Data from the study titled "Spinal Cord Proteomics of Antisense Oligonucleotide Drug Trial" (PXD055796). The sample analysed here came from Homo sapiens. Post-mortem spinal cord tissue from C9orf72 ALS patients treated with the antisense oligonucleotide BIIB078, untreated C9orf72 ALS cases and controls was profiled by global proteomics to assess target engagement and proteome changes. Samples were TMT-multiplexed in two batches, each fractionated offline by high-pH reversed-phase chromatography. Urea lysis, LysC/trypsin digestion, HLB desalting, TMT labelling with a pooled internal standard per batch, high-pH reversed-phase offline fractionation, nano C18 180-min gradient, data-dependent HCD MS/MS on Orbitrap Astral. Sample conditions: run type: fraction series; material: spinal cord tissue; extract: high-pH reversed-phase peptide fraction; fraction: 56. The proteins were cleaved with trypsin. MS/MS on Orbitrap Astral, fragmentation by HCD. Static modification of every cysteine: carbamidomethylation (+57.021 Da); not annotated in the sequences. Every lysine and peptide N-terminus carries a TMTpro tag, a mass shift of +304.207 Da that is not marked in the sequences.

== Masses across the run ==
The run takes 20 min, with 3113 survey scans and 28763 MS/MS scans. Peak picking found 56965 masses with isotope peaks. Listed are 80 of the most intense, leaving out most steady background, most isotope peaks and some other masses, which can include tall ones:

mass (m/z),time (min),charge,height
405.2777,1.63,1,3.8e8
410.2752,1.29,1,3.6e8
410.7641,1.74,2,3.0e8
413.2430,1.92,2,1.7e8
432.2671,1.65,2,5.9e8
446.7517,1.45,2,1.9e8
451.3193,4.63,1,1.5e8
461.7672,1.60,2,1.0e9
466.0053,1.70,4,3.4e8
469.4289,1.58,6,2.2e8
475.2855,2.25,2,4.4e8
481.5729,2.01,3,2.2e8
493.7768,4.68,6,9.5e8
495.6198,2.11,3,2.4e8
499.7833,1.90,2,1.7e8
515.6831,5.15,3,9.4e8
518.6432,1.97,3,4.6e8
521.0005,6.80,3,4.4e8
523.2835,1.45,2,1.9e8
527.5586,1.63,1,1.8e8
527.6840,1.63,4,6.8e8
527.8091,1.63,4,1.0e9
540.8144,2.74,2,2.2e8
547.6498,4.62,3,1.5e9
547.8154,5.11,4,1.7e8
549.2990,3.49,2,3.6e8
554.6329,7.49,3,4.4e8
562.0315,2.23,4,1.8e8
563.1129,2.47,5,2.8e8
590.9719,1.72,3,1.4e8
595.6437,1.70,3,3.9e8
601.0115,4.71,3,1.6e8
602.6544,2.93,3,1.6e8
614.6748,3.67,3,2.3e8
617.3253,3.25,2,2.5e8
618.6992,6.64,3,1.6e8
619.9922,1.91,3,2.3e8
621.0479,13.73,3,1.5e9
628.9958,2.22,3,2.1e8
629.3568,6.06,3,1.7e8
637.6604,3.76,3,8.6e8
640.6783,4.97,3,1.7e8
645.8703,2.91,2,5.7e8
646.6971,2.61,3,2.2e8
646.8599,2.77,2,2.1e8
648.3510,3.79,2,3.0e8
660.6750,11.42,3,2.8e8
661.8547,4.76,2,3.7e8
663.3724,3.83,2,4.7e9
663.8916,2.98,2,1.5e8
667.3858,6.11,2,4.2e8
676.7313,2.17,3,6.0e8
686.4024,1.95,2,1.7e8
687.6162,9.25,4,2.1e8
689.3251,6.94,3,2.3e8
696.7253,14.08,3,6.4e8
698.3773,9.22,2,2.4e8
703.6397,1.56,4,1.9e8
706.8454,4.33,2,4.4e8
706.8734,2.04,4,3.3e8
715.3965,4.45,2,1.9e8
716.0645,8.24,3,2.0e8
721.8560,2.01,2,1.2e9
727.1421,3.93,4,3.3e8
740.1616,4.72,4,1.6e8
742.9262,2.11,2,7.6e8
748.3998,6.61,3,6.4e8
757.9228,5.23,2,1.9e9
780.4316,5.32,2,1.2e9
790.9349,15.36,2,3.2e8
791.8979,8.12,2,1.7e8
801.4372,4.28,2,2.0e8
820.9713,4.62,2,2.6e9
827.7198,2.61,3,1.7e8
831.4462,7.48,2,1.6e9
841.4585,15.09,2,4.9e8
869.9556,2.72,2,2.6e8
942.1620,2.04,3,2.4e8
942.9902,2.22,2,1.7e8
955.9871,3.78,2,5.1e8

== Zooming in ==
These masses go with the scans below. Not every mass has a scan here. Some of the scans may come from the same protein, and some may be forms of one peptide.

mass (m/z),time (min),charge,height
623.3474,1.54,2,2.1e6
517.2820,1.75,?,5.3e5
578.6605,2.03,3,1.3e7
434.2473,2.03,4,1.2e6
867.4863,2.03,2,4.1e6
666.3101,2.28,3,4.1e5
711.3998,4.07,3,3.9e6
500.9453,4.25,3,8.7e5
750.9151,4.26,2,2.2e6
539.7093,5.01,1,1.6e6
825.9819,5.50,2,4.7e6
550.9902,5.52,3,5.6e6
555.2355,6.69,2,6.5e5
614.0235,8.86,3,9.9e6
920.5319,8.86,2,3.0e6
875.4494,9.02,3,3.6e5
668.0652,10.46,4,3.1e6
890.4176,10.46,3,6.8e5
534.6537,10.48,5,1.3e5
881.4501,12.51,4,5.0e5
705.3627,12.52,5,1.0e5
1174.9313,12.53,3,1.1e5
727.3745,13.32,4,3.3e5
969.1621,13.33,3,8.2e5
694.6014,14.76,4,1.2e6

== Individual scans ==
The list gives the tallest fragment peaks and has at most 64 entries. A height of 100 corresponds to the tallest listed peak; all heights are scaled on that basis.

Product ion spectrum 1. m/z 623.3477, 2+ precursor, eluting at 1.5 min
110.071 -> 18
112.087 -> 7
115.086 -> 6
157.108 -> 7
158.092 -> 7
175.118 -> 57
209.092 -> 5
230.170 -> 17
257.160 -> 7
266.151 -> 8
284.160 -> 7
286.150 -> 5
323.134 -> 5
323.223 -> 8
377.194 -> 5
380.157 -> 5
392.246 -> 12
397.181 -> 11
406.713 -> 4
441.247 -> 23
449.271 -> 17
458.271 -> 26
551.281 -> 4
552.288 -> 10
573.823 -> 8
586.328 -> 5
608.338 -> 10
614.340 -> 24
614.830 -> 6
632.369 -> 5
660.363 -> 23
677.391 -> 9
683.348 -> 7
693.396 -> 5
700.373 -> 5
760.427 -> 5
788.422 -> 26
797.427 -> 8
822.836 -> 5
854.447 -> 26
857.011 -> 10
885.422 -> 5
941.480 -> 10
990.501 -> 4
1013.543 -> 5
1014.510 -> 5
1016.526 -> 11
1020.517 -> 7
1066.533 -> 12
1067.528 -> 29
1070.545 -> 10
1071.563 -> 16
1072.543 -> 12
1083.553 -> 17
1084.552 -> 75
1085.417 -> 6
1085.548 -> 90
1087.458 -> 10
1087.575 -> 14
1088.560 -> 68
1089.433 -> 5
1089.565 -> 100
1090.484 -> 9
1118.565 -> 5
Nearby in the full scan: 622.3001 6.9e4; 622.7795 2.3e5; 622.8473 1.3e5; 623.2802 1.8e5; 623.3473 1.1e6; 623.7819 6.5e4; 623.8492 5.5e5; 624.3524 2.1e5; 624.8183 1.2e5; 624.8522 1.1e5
Ranked matches: {"SGPTHVSTR": "tentative"}
Explained peaks:
- 175.118: y1
- 854.447: y8
- 614.340: prec-H2O²⁺
- 110.071: immonium H
- 449.271: b2
- 1071.563: b8
- 392.246: b1
- 797.427: y7
- 157.108: y1-H2O
- 112.087: immonium R-NH3
- 158.092: y1-NH3
- 683.348: y6-NH3
- 614.830: prec-NH3²⁺
- 700.373: y6

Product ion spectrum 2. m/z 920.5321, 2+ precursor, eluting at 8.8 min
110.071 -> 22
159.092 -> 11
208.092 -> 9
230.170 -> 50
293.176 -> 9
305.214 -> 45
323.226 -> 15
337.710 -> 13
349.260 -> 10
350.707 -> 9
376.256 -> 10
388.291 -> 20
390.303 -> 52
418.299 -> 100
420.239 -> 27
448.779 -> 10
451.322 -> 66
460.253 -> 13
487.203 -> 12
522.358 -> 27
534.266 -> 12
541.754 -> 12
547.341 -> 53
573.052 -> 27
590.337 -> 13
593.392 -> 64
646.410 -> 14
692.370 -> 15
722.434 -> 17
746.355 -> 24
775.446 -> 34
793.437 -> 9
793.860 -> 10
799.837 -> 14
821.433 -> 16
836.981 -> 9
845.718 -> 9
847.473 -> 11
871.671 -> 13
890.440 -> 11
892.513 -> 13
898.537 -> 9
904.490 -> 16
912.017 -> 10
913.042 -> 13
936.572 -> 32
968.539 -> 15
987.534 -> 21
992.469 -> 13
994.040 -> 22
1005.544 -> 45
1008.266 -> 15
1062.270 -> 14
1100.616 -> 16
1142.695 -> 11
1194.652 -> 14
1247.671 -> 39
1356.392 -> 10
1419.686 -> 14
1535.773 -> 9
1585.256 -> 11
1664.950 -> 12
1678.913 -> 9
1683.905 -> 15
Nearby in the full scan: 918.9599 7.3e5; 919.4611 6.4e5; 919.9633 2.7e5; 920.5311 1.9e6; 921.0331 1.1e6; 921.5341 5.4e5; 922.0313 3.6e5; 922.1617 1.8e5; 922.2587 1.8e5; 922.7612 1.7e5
Ranked matches: {"IEVEETIEAAK": "confident"}
Explained peaks:
- 418.299: b1
- 451.322: y1
- 593.392: y3
- 547.341: b2
- 390.303: a1
- 1005.544: b6
- 305.214: intact tag
- 1247.671: b8
- 775.446: b4
- 936.572: y6
- 522.358: y2
- 987.534: b6-H2O
- 722.434: y4
- 1100.616: b7-H2O
- 904.490: b5
- 1194.652: y8
- 646.410: b3
- 487.203: internal-EVEE
- 912.017: prec-NH3²⁺

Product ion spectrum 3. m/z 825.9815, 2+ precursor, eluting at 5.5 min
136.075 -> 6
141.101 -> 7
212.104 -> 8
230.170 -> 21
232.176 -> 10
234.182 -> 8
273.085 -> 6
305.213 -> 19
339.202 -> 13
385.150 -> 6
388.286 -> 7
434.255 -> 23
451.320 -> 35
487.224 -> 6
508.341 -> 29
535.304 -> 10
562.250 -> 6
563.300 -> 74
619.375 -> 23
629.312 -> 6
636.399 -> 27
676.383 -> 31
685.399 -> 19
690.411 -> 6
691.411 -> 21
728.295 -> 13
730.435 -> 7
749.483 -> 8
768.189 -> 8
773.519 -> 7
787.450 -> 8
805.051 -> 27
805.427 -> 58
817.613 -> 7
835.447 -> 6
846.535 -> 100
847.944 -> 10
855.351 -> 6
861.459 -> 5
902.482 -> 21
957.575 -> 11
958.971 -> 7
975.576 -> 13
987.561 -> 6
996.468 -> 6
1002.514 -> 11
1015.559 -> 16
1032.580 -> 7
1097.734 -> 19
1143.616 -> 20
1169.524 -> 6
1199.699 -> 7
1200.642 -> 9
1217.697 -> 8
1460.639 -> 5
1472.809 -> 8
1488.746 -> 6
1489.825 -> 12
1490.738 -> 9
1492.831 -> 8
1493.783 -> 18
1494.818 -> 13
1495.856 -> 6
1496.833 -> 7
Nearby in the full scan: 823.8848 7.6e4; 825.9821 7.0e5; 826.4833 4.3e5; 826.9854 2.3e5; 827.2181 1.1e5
Ranked matches: {"EEIEPLQGK": "confident"}
Explained peaks:
- 846.535: y5
- 563.300: b2
- 805.427: b4
- 451.320: y1
- 676.383: b3
- 508.341: y2
- 636.399: y3
- 434.255: b1
- 619.375: y3-NH3
- 902.482: b5
- 1143.616: b7
- 305.213: intact tag
- 1015.559: b6
- 975.576: y6
- 339.202: internal-PLQ
- 957.575: y6-H2O
- 535.304: a2
- 1200.642: b8
- 1217.697: y8
- 749.483: y4
- 1199.699: y8-H2O
- 987.561: a6

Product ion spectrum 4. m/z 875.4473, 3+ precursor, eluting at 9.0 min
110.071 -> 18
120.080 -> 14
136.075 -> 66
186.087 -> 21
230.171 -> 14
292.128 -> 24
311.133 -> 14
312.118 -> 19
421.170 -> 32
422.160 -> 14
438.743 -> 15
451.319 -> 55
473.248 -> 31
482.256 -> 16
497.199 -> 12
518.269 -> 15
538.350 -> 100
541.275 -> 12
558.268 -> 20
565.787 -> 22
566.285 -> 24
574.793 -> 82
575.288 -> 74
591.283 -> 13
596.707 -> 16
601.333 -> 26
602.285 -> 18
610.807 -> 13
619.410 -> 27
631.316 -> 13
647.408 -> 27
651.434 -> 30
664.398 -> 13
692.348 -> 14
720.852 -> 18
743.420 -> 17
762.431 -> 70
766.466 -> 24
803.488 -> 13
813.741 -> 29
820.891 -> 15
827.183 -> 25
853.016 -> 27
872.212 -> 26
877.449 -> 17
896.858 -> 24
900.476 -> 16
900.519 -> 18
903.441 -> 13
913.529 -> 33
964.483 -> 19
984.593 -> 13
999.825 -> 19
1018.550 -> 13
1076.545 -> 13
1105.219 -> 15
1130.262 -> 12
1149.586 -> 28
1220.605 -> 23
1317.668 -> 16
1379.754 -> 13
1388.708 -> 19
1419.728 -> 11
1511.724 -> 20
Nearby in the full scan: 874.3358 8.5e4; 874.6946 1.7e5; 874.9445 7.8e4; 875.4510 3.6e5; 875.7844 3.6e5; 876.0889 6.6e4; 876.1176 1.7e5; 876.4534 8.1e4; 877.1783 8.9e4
Ranked matches: {"QTIDN(+0.98)SQGAYQEAFDISK": "fairly confident"}
Explained peaks:
- 538.350: y2
- 762.431: b4
- 136.075: immonium Y
- 451.319: y1
- 913.529: y5
- 421.170: internal-YQE
- 651.434: y3
- 619.410: a3
- 647.408: b3
- 766.466: y4
- 292.128: internal-GAY
- 1220.605: b9
- 1511.724: b11
- 964.483: b6
- 877.449: b5
- 120.080: immonium F

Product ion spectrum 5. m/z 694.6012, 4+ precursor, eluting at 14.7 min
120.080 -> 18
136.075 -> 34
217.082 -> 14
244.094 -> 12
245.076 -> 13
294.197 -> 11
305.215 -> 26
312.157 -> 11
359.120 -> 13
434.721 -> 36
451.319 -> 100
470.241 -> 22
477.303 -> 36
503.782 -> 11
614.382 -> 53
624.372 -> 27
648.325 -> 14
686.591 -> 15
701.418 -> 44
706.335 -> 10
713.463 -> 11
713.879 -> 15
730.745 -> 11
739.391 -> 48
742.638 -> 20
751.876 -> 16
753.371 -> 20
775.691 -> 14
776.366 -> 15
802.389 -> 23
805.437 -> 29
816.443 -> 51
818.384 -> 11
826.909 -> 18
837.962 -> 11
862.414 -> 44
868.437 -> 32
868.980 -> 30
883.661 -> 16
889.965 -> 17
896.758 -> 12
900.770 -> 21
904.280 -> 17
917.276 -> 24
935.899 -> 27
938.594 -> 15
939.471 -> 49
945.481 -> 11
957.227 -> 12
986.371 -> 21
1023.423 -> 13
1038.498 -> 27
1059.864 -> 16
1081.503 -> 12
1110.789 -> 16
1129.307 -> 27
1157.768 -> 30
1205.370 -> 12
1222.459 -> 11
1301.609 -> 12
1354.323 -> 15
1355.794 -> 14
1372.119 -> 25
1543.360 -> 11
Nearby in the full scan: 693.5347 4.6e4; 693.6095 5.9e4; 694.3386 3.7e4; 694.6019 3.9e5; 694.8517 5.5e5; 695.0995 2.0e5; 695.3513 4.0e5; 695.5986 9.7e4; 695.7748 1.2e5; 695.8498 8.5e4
Ranked matches: no confident match

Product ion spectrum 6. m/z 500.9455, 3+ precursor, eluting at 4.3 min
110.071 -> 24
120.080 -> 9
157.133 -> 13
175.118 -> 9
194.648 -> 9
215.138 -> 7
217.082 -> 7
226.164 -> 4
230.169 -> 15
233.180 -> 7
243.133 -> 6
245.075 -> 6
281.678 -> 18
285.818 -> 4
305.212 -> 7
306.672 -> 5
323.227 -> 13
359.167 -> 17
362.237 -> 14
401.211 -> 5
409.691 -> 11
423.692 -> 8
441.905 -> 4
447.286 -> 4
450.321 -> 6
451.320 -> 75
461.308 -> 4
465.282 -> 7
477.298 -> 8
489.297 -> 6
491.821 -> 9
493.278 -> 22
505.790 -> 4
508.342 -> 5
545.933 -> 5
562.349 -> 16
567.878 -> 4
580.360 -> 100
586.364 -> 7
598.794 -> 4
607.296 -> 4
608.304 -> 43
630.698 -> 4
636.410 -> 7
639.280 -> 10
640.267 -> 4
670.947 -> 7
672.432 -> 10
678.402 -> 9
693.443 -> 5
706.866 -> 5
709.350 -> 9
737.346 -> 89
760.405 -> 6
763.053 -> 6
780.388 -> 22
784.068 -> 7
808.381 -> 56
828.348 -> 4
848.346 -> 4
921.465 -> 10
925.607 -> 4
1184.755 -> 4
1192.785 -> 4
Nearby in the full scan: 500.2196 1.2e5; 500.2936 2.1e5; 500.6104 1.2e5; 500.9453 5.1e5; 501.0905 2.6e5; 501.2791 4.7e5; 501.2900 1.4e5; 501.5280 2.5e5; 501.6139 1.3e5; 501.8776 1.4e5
Ranked matches: {"GMN(+0.98)EALEK": "confident"}
Explained peaks:
- 580.360: y2
- 737.346: b4
- 451.320: y1
- 808.381: b5
- 608.304: b3
- 493.278: b2
- 780.388: a5
- 281.678: y2-H2O²⁺
- 562.349: y2-H2O
- 362.237: b1
- 921.465: b6
- 709.350: a4
- 215.138: internal-LE-CO
- 305.212: intact tag
- 217.082: internal-N(+0.98)E-CO
- 465.282: a2
- 245.075: internal-N(+0.98)E
- 243.133: internal-LE
- 693.443: y3
- 226.164: y1²⁺

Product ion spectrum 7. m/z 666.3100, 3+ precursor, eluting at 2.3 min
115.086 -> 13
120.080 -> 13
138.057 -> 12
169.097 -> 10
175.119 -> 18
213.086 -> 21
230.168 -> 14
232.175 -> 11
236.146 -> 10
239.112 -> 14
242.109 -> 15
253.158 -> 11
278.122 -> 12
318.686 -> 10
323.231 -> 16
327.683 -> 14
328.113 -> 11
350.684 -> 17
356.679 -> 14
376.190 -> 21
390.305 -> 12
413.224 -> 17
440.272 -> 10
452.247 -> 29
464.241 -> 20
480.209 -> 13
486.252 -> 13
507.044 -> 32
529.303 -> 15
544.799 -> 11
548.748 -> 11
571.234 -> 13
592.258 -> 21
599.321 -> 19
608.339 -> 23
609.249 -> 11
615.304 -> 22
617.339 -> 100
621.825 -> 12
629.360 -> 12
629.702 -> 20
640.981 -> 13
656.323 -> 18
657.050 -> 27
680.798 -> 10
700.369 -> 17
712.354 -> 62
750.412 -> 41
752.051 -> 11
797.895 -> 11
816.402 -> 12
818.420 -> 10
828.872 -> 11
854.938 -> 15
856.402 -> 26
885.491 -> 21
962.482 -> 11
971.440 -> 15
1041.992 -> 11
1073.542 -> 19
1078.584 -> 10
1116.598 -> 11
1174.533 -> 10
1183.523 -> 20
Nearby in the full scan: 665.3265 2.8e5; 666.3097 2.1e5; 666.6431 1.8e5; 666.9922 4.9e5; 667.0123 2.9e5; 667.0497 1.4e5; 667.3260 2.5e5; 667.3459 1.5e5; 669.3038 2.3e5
Ranked matches: {"M(+15.99)FTNPDN(+0.98)GSPAMTHR": "confident"}
Explained peaks:
- 712.354: y6
- 750.412: b4-CH4SO
- 452.247: b1
- 856.402: y8
- 615.304: y5
- 592.258: y11²⁺
- 1183.523: y11
- 599.321: b2
- 175.119: y1
- 413.224: y3
- 700.369: b3
- 971.440: y9
- 356.679: y6²⁺
- 120.080: immonium F
- 962.482: b6-CH4SO
- 328.113: internal-PDN(+0.98)

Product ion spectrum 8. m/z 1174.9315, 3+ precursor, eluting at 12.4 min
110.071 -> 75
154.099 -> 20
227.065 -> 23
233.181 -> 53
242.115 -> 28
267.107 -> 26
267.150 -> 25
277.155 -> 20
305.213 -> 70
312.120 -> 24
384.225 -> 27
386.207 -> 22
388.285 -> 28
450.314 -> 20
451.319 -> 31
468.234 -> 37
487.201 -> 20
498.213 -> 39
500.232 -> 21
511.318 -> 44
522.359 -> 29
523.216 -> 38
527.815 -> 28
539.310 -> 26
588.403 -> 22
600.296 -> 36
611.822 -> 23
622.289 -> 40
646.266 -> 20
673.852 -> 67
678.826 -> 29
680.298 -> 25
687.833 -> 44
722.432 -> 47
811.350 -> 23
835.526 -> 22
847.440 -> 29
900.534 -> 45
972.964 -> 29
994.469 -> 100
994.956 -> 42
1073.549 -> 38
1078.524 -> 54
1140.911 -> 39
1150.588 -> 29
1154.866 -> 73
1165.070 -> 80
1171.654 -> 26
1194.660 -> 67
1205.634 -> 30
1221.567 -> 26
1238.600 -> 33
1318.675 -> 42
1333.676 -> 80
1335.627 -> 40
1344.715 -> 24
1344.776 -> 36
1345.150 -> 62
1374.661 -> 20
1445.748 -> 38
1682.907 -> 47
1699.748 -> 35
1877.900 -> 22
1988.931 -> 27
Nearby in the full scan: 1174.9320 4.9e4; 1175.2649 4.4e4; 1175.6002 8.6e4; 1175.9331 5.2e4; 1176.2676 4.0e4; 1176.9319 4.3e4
Relative to scan 2, this peptide measures about 1682.72 Da heavier. Recurring here: scan 2's y1, y2, y4 and y8.
Ranked matches: {"SFPSYYTSHVQEEQIEVEETIEAAK": "fairly confident"}
Explained peaks:
- 994.469: b14²⁺
- 1165.070: b17²⁺
- 110.071: immonium H
- 305.213: intact tag
- 1194.660: y8
- 722.432: y4
- 511.318: a2
- 687.833: b9²⁺
- 1335.627: b20-H2O²⁺
- 451.319: y1
- 522.359: y2
- 678.826: b9-H2O²⁺
- 1150.588: b7
- 539.310: b2
- 835.526: y5
- 500.232: internal-EEQI
- 487.201: internal-EVEE
- 1374.661: b9

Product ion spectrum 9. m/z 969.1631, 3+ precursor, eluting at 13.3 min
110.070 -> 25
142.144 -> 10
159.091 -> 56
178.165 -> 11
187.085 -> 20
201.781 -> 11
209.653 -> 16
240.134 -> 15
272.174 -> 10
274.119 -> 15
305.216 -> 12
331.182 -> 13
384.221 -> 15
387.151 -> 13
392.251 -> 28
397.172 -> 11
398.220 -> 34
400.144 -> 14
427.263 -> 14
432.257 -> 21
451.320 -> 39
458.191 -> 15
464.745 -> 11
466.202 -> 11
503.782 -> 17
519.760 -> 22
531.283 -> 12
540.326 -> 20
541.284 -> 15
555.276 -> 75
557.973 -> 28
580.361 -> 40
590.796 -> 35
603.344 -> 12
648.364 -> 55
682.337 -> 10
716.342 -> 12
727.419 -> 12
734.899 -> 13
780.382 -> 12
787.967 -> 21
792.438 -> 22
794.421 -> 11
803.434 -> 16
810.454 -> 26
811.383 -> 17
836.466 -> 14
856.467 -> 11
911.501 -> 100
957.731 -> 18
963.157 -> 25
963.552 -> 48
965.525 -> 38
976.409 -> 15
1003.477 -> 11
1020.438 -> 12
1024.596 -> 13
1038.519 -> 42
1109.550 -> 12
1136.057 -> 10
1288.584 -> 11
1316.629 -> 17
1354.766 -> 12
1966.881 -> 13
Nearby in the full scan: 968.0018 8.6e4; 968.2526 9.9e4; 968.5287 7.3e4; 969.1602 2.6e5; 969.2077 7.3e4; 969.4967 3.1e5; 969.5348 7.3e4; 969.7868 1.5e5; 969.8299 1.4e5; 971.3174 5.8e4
Ranked matches: {"SQQFDQAADAELSWITETEK": "fairly confident"}
Explained peaks:
- 911.501: y5
- 159.091: immonium W
- 648.364: b3
- 1038.519: b6
- 580.361: y2
- 451.320: y1
- 392.251: b1
- 810.454: y4
- 963.157: prec-H2O³⁺
- 792.438: y4-H2O
- 387.151: internal-ADAE
- 305.216: intact tag
- 1109.550: b7

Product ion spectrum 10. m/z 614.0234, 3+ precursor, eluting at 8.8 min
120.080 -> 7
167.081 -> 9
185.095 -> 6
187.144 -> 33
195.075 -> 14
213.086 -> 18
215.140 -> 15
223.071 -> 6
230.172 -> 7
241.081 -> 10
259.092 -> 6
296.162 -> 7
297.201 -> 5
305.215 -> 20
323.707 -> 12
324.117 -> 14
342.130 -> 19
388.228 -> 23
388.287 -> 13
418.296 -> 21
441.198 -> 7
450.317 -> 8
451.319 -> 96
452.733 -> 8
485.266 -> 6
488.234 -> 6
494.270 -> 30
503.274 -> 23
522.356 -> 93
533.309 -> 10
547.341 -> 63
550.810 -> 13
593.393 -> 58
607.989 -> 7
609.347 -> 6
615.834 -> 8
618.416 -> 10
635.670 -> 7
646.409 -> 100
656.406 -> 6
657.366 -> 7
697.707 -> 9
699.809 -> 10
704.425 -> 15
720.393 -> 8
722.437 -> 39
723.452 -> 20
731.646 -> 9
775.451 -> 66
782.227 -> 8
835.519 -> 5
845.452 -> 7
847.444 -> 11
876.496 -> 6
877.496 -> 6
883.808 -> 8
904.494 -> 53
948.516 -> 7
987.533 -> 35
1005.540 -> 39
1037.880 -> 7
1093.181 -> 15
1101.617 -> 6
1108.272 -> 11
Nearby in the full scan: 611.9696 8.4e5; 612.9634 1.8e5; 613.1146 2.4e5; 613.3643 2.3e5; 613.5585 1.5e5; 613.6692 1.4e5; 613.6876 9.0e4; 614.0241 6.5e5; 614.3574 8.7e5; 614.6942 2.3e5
The same neutral mass as scan 2, in a different charge state and at about the same time. Recurring here: that scan's b3, b4, b5, b6, y1, y2, y3 and y4.
Ranked matches: {"IEVEETIEAAK": "confident"}
Explained peaks:
- 646.409: b3
- 451.319: y1
- 522.356: y2
- 775.451: b4
- 547.341: b2
- 593.393: y3
- 904.494: b5
- 722.437: y4
- 1005.540: b6
- 987.533: b6-H2O
- 187.144: internal-TI-CO
- 418.296: b1
- 305.215: intact tag
- 704.425: y4-H2O
- 215.140: internal-TI
- 241.081: internal-EE-H2O
- 618.416: a3
- 533.309: y7²⁺
- 877.496: a5 iso1
- 876.496: a5
- 259.092: internal-EE
- 297.201: y3²⁺
- 835.519: y5

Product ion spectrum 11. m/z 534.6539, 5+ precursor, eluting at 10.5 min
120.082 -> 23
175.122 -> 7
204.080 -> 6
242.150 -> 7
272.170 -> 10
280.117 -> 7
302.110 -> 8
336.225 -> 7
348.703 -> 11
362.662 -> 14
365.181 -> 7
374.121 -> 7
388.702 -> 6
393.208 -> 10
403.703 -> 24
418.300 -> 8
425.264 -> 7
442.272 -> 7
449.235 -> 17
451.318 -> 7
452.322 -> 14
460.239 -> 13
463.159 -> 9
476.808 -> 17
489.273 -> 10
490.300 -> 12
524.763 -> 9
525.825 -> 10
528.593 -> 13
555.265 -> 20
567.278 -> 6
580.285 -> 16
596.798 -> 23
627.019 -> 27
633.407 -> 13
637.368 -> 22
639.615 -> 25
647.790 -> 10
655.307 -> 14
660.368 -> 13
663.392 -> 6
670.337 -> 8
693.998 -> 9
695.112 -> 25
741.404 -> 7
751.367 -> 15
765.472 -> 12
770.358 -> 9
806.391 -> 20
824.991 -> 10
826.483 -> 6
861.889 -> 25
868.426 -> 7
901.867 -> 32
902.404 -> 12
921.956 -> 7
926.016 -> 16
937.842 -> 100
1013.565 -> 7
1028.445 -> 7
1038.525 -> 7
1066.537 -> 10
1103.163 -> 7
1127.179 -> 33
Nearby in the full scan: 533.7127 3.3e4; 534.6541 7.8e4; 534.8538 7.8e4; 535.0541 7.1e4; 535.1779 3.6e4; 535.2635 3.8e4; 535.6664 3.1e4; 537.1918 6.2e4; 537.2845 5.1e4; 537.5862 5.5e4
Ranked matches: {"NAFACFDEEASGFIHEDHLR": "fairly confident"}
Explained peaks:
- 403.703: y6²⁺
- 596.798: y10-H2O²⁺
- 120.082: immonium F
- 637.368: b3
- 806.391: y6
- 460.239: y7²⁺
- 490.300: b2
- 1066.537: y8
- 524.763: y8-H2O²⁺
- 770.358: y13²⁺
- 868.426: b5
- 175.122: y1
- 425.264: y3
- 374.121: internal-DEE

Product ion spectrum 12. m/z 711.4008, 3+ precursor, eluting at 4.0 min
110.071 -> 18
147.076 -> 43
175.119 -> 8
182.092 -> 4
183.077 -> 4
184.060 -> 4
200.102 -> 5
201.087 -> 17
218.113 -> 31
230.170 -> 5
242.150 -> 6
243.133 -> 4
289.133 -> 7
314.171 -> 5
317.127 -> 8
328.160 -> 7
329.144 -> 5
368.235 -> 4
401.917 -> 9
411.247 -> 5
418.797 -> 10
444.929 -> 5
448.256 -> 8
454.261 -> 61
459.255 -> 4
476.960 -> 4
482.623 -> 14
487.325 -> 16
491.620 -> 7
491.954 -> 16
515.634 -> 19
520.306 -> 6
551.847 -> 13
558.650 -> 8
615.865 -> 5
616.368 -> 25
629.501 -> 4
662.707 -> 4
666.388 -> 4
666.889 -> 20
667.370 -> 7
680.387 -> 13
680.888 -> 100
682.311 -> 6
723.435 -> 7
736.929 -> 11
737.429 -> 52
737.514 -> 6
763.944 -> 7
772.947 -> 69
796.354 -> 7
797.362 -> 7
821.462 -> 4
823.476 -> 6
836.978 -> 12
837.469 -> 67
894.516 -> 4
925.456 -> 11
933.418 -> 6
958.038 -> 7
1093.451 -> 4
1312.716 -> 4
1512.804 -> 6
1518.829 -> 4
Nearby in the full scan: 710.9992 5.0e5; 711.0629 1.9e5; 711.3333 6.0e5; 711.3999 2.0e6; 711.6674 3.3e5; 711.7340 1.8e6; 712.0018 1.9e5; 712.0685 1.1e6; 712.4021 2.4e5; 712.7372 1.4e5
Ranked matches: {"KVHEEEIAELQAQ": "confident"}
Explained peaks:
- 680.888: b6²⁺
- 772.947: b8²⁺
- 837.469: b9²⁺
- 737.429: b7²⁺
- 147.076: y1
- 218.113: y2
- 616.368: b5²⁺
- 110.071: immonium H
- 201.087: y2-NH3
- 487.325: b3²⁺
- 551.847: b4²⁺
- 418.797: b2²⁺
- 763.944: b8-H2O²⁺
- 958.038: b11²⁺
- 328.160: y3-H2O
- 242.150: internal-LQ
- 737.514: b1
- 329.144: y3-NH3
- 314.171: internal-EIA
- 200.102: y2-H2O
- 459.255: y4
- 243.133: internal-EI

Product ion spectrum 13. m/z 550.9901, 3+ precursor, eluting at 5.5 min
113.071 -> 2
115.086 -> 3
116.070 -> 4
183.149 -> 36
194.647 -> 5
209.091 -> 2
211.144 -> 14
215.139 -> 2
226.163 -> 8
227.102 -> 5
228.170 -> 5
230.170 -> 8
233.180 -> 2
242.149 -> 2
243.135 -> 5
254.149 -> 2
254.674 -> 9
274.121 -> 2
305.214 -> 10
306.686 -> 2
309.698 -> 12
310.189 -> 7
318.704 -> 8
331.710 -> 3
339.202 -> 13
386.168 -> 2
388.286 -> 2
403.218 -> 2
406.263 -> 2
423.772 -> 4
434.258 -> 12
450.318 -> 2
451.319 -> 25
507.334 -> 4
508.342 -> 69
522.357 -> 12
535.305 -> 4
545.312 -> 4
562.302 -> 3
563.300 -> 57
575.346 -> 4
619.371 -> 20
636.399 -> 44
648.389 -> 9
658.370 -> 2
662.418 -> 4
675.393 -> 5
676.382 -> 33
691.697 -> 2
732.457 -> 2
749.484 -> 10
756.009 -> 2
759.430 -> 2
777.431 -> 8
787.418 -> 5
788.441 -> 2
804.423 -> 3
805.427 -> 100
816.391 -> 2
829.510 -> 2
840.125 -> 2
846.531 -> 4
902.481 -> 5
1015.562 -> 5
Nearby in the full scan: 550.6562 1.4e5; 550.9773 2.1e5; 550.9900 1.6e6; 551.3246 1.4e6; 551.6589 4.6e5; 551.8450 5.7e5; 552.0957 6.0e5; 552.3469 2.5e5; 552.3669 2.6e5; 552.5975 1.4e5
The same neutral mass as scan 3, at another charge and at about the same time. Recurring here: scan 3's b4, b5, b6, y1, y2, y3, y4 and y5.
Ranked matches: {"EEIEPLQGK": "confident"}
Explained peaks:
- 805.427: b4
- 508.342: y2
- 563.300: b2
- 636.399: y3
- 183.149: internal-PL-CO
- 676.382: b3
- 451.319: y1
- 619.371: y3-NH3
- 211.144: internal-PL
- 339.202: internal-PLQ
- 434.258: b1
- 305.214: intact tag
- 749.484: y4
- 254.674: y2²⁺
- 648.389: a3
- 226.163: y1²⁺
- 777.431: a4
- 318.704: y3²⁺
- 310.189: y3-NH3²⁺
- 787.418: b4-H2O
- 902.481: b5
- 227.102: internal-EP
- 243.135: internal-EI
- 1015.562: b6
- 423.772: y5²⁺
- 545.312: prec-NH3³⁺
- 846.531: y5
- 535.305: a2
- 658.370: b3-H2O
- 215.139: internal-EI-CO
- 406.263: a1
- 242.149: internal-LQ
- 209.091: internal-EP-H2O
- 829.510: y5-NH3
- 732.457: y4-NH3

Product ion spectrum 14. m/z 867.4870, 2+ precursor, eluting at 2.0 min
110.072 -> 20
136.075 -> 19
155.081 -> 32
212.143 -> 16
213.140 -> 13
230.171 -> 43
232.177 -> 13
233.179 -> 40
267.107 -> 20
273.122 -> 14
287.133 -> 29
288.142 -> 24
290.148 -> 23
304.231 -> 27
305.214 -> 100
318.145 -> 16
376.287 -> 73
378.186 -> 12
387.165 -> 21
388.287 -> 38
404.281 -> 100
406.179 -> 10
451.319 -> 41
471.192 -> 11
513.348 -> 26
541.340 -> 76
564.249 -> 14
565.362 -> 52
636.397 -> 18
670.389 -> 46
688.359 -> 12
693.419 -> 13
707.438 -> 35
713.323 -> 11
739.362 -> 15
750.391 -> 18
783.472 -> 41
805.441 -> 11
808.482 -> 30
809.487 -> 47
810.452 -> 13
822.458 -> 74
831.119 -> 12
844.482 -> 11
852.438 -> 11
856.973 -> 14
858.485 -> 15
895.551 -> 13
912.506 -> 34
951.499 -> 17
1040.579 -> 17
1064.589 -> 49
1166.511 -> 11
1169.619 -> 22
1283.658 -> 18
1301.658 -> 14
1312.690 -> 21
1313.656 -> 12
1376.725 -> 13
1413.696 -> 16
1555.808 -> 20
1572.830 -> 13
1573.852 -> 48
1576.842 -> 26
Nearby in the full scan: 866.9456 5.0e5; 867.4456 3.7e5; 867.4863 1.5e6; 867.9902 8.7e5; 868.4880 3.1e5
Ranked matches: {"VHELEQQ(+0.98)NK": "tentative", "VHELEQ(+0.98)QNK": "tentative"}
Explained peaks for the leading candidate:
- 305.214: intact tag
- 404.281: b1
- 541.340: b2
- 822.458: y4
- 376.287: a1
- 565.362: y2
- 1064.589: y6
- 670.389: b3
- 783.472: b4
- 451.319: y1
- 912.506: b5
- 513.348: a2
- 1169.619: b7
- 1312.690: y8-H2O
- 110.072: immonium H
- 267.107: internal-HE
- 1283.658: b8
- 951.499: y5
- 1040.579: b6
- 858.485: prec-H2O²⁺
- 1313.656: y8-NH3
- 805.441: y4-NH3

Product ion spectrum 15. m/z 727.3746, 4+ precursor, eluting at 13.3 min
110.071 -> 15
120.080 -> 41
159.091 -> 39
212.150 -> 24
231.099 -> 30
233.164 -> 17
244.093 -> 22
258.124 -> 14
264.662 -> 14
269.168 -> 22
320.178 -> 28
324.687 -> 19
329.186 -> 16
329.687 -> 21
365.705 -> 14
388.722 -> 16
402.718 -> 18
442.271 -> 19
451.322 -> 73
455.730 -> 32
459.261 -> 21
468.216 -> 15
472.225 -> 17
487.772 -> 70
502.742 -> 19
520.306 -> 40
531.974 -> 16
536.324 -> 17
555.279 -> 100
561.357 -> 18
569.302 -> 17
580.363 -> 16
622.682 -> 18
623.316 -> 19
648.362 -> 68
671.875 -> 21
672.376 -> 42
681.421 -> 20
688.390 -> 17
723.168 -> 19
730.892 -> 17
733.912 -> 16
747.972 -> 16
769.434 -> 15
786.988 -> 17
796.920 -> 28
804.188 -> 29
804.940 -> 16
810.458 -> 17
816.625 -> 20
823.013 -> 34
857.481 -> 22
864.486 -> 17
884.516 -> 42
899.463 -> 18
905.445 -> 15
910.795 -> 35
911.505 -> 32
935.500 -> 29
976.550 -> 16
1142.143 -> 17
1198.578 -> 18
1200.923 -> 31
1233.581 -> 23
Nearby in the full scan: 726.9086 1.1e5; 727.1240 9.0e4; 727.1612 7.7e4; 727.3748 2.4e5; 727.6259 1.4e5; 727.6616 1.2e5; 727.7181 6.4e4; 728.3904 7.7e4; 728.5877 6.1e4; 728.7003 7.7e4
Ranked matches: {"SQQFDQAADAELSWITETEK via the M+1 peak": "fairly confident"}
Explained peaks:
- 451.322: y1
- 648.362: b3
- 120.080: immonium F
- 520.306: b2
- 159.091: immonium W
- 911.505: y5
- 796.920: y11-H2O²⁺
- 681.421: y3
- 810.458: y4
- 580.363: y2

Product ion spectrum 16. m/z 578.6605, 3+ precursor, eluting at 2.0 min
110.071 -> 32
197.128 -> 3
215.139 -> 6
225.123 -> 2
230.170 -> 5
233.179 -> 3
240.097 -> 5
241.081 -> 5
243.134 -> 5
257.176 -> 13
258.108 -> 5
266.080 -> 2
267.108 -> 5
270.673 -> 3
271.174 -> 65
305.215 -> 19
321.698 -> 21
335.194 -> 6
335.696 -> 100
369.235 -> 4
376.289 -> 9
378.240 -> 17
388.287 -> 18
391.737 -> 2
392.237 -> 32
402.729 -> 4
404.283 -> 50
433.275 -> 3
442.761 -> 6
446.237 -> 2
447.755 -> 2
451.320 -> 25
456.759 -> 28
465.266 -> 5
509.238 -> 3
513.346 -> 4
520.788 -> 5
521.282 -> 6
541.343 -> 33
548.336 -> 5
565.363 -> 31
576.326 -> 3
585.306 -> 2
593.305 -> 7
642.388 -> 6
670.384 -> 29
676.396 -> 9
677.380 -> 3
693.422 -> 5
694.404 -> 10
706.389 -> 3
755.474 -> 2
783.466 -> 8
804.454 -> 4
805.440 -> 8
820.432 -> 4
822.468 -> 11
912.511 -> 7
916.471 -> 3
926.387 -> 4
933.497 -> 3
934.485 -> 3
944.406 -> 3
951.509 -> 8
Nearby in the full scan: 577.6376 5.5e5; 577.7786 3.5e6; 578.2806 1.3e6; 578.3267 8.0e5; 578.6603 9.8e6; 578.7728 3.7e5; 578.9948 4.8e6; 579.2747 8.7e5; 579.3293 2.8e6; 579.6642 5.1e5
Ranked matches: {"VHELEQQ(+0.98)NK": "fairly confident"}
Explained peaks:
- 335.696: b3²⁺
- 271.174: b2²⁺
- 404.283: b1
- 541.343: b2
- 110.071: immonium H
- 392.237: b4²⁺
- 565.363: y2
- 670.384: b3
- 456.759: b5²⁺
- 451.320: y1
- 305.215: intact tag
- 822.468: y4
- 694.404: y3
- 676.396: y3-H2O
- 376.289: a1
- 783.466: b4
- 805.440: y4-NH3
- 951.509: y5
- 912.511: b5
- 642.388: a3
- 215.139: internal-EL-CO
- 548.336: y2-NH3
- 240.097: internal-EQ-H2O
- 243.134: internal-EL
- 267.108: internal-HE
- 258.108: internal-EQ
- 520.788: b6²⁺
- 513.346: a2
- 804.454: y4-H2O
- 934.485: y5-NH3
- 509.238: internal-HELE
- 933.497: y5-H2O
- 677.380: y3-NH3
- 755.474: a4
- 447.755: b5-H2O²⁺
- 585.306: b7²⁺
- 225.123: internal-EL-H2O

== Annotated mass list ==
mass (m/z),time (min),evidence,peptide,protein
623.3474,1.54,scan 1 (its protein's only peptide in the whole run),SGPTHVSTR (uncertain),"CHAF1A, if the peptide is right (rests on one peptide)"
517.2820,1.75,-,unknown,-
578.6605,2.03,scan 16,VHELEQQ(+0.98)NK,NEFL
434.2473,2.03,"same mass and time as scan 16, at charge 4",VHELEQQ(+0.98)NK,NEFL
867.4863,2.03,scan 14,VHELEQQ(+0.98)NK (site uncertain),NEFL
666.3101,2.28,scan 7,M(+15.99)FTNPDN(+0.98)GSPAMTHR,SLC4A4
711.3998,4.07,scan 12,KVHEEEIAELQAQ,NEFL
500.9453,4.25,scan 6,GMN(+0.98)EALEK,NEFL
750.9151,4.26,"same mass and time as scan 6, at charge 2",GMN(+0.98)EALEK,NEFL
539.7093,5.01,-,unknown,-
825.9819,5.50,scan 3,EEIEPLQGK,DST
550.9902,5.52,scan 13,EEIEPLQGK,DST
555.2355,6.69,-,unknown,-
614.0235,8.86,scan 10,IEVEETIEAAK,NEFL
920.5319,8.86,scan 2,IEVEETIEAAK,NEFL
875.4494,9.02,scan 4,QTIDN(+0.98)SQGAYQEAFDISK,YWHAQ
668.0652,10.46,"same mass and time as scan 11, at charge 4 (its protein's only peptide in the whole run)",NAFACFDEEASGFIHEDHLR,MYL9 (rests on one peptide)
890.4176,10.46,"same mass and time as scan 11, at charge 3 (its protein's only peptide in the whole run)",NAFACFDEEASGFIHEDHLR,MYL9 (rests on one peptide)
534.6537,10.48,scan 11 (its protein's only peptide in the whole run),NAFACFDEEASGFIHEDHLR,MYL9 (rests on one peptide)
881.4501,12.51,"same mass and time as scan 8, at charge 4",SFPSYYTSHVQEEQIEVEETIEAAK,NEFL
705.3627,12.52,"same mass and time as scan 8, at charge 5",SFPSYYTSHVQEEQIEVEETIEAAK,NEFL
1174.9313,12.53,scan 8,SFPSYYTSHVQEEQIEVEETIEAAK,NEFL
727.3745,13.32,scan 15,SQQFDQAADAELSWITETEK via the M+1 peak,DST
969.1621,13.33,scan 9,SQQFDQAADAELSWITETEK,DST
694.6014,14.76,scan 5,unknown,-

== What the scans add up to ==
- Scans 2, 6, 8, 10, 12, 14 and 16: 5 peptides of Neurofilament light polypeptide (NEFL, P07196). These scans cover residues 108-116, 225-237, 324-331 and 438-462 of its 543 residues.
- Scans 3, 9, 13 and 15: 2 peptides of Dystonin (DST, Q03001). These scans cover residues 5330-5338 and 5830-5849 of its 7570 residues.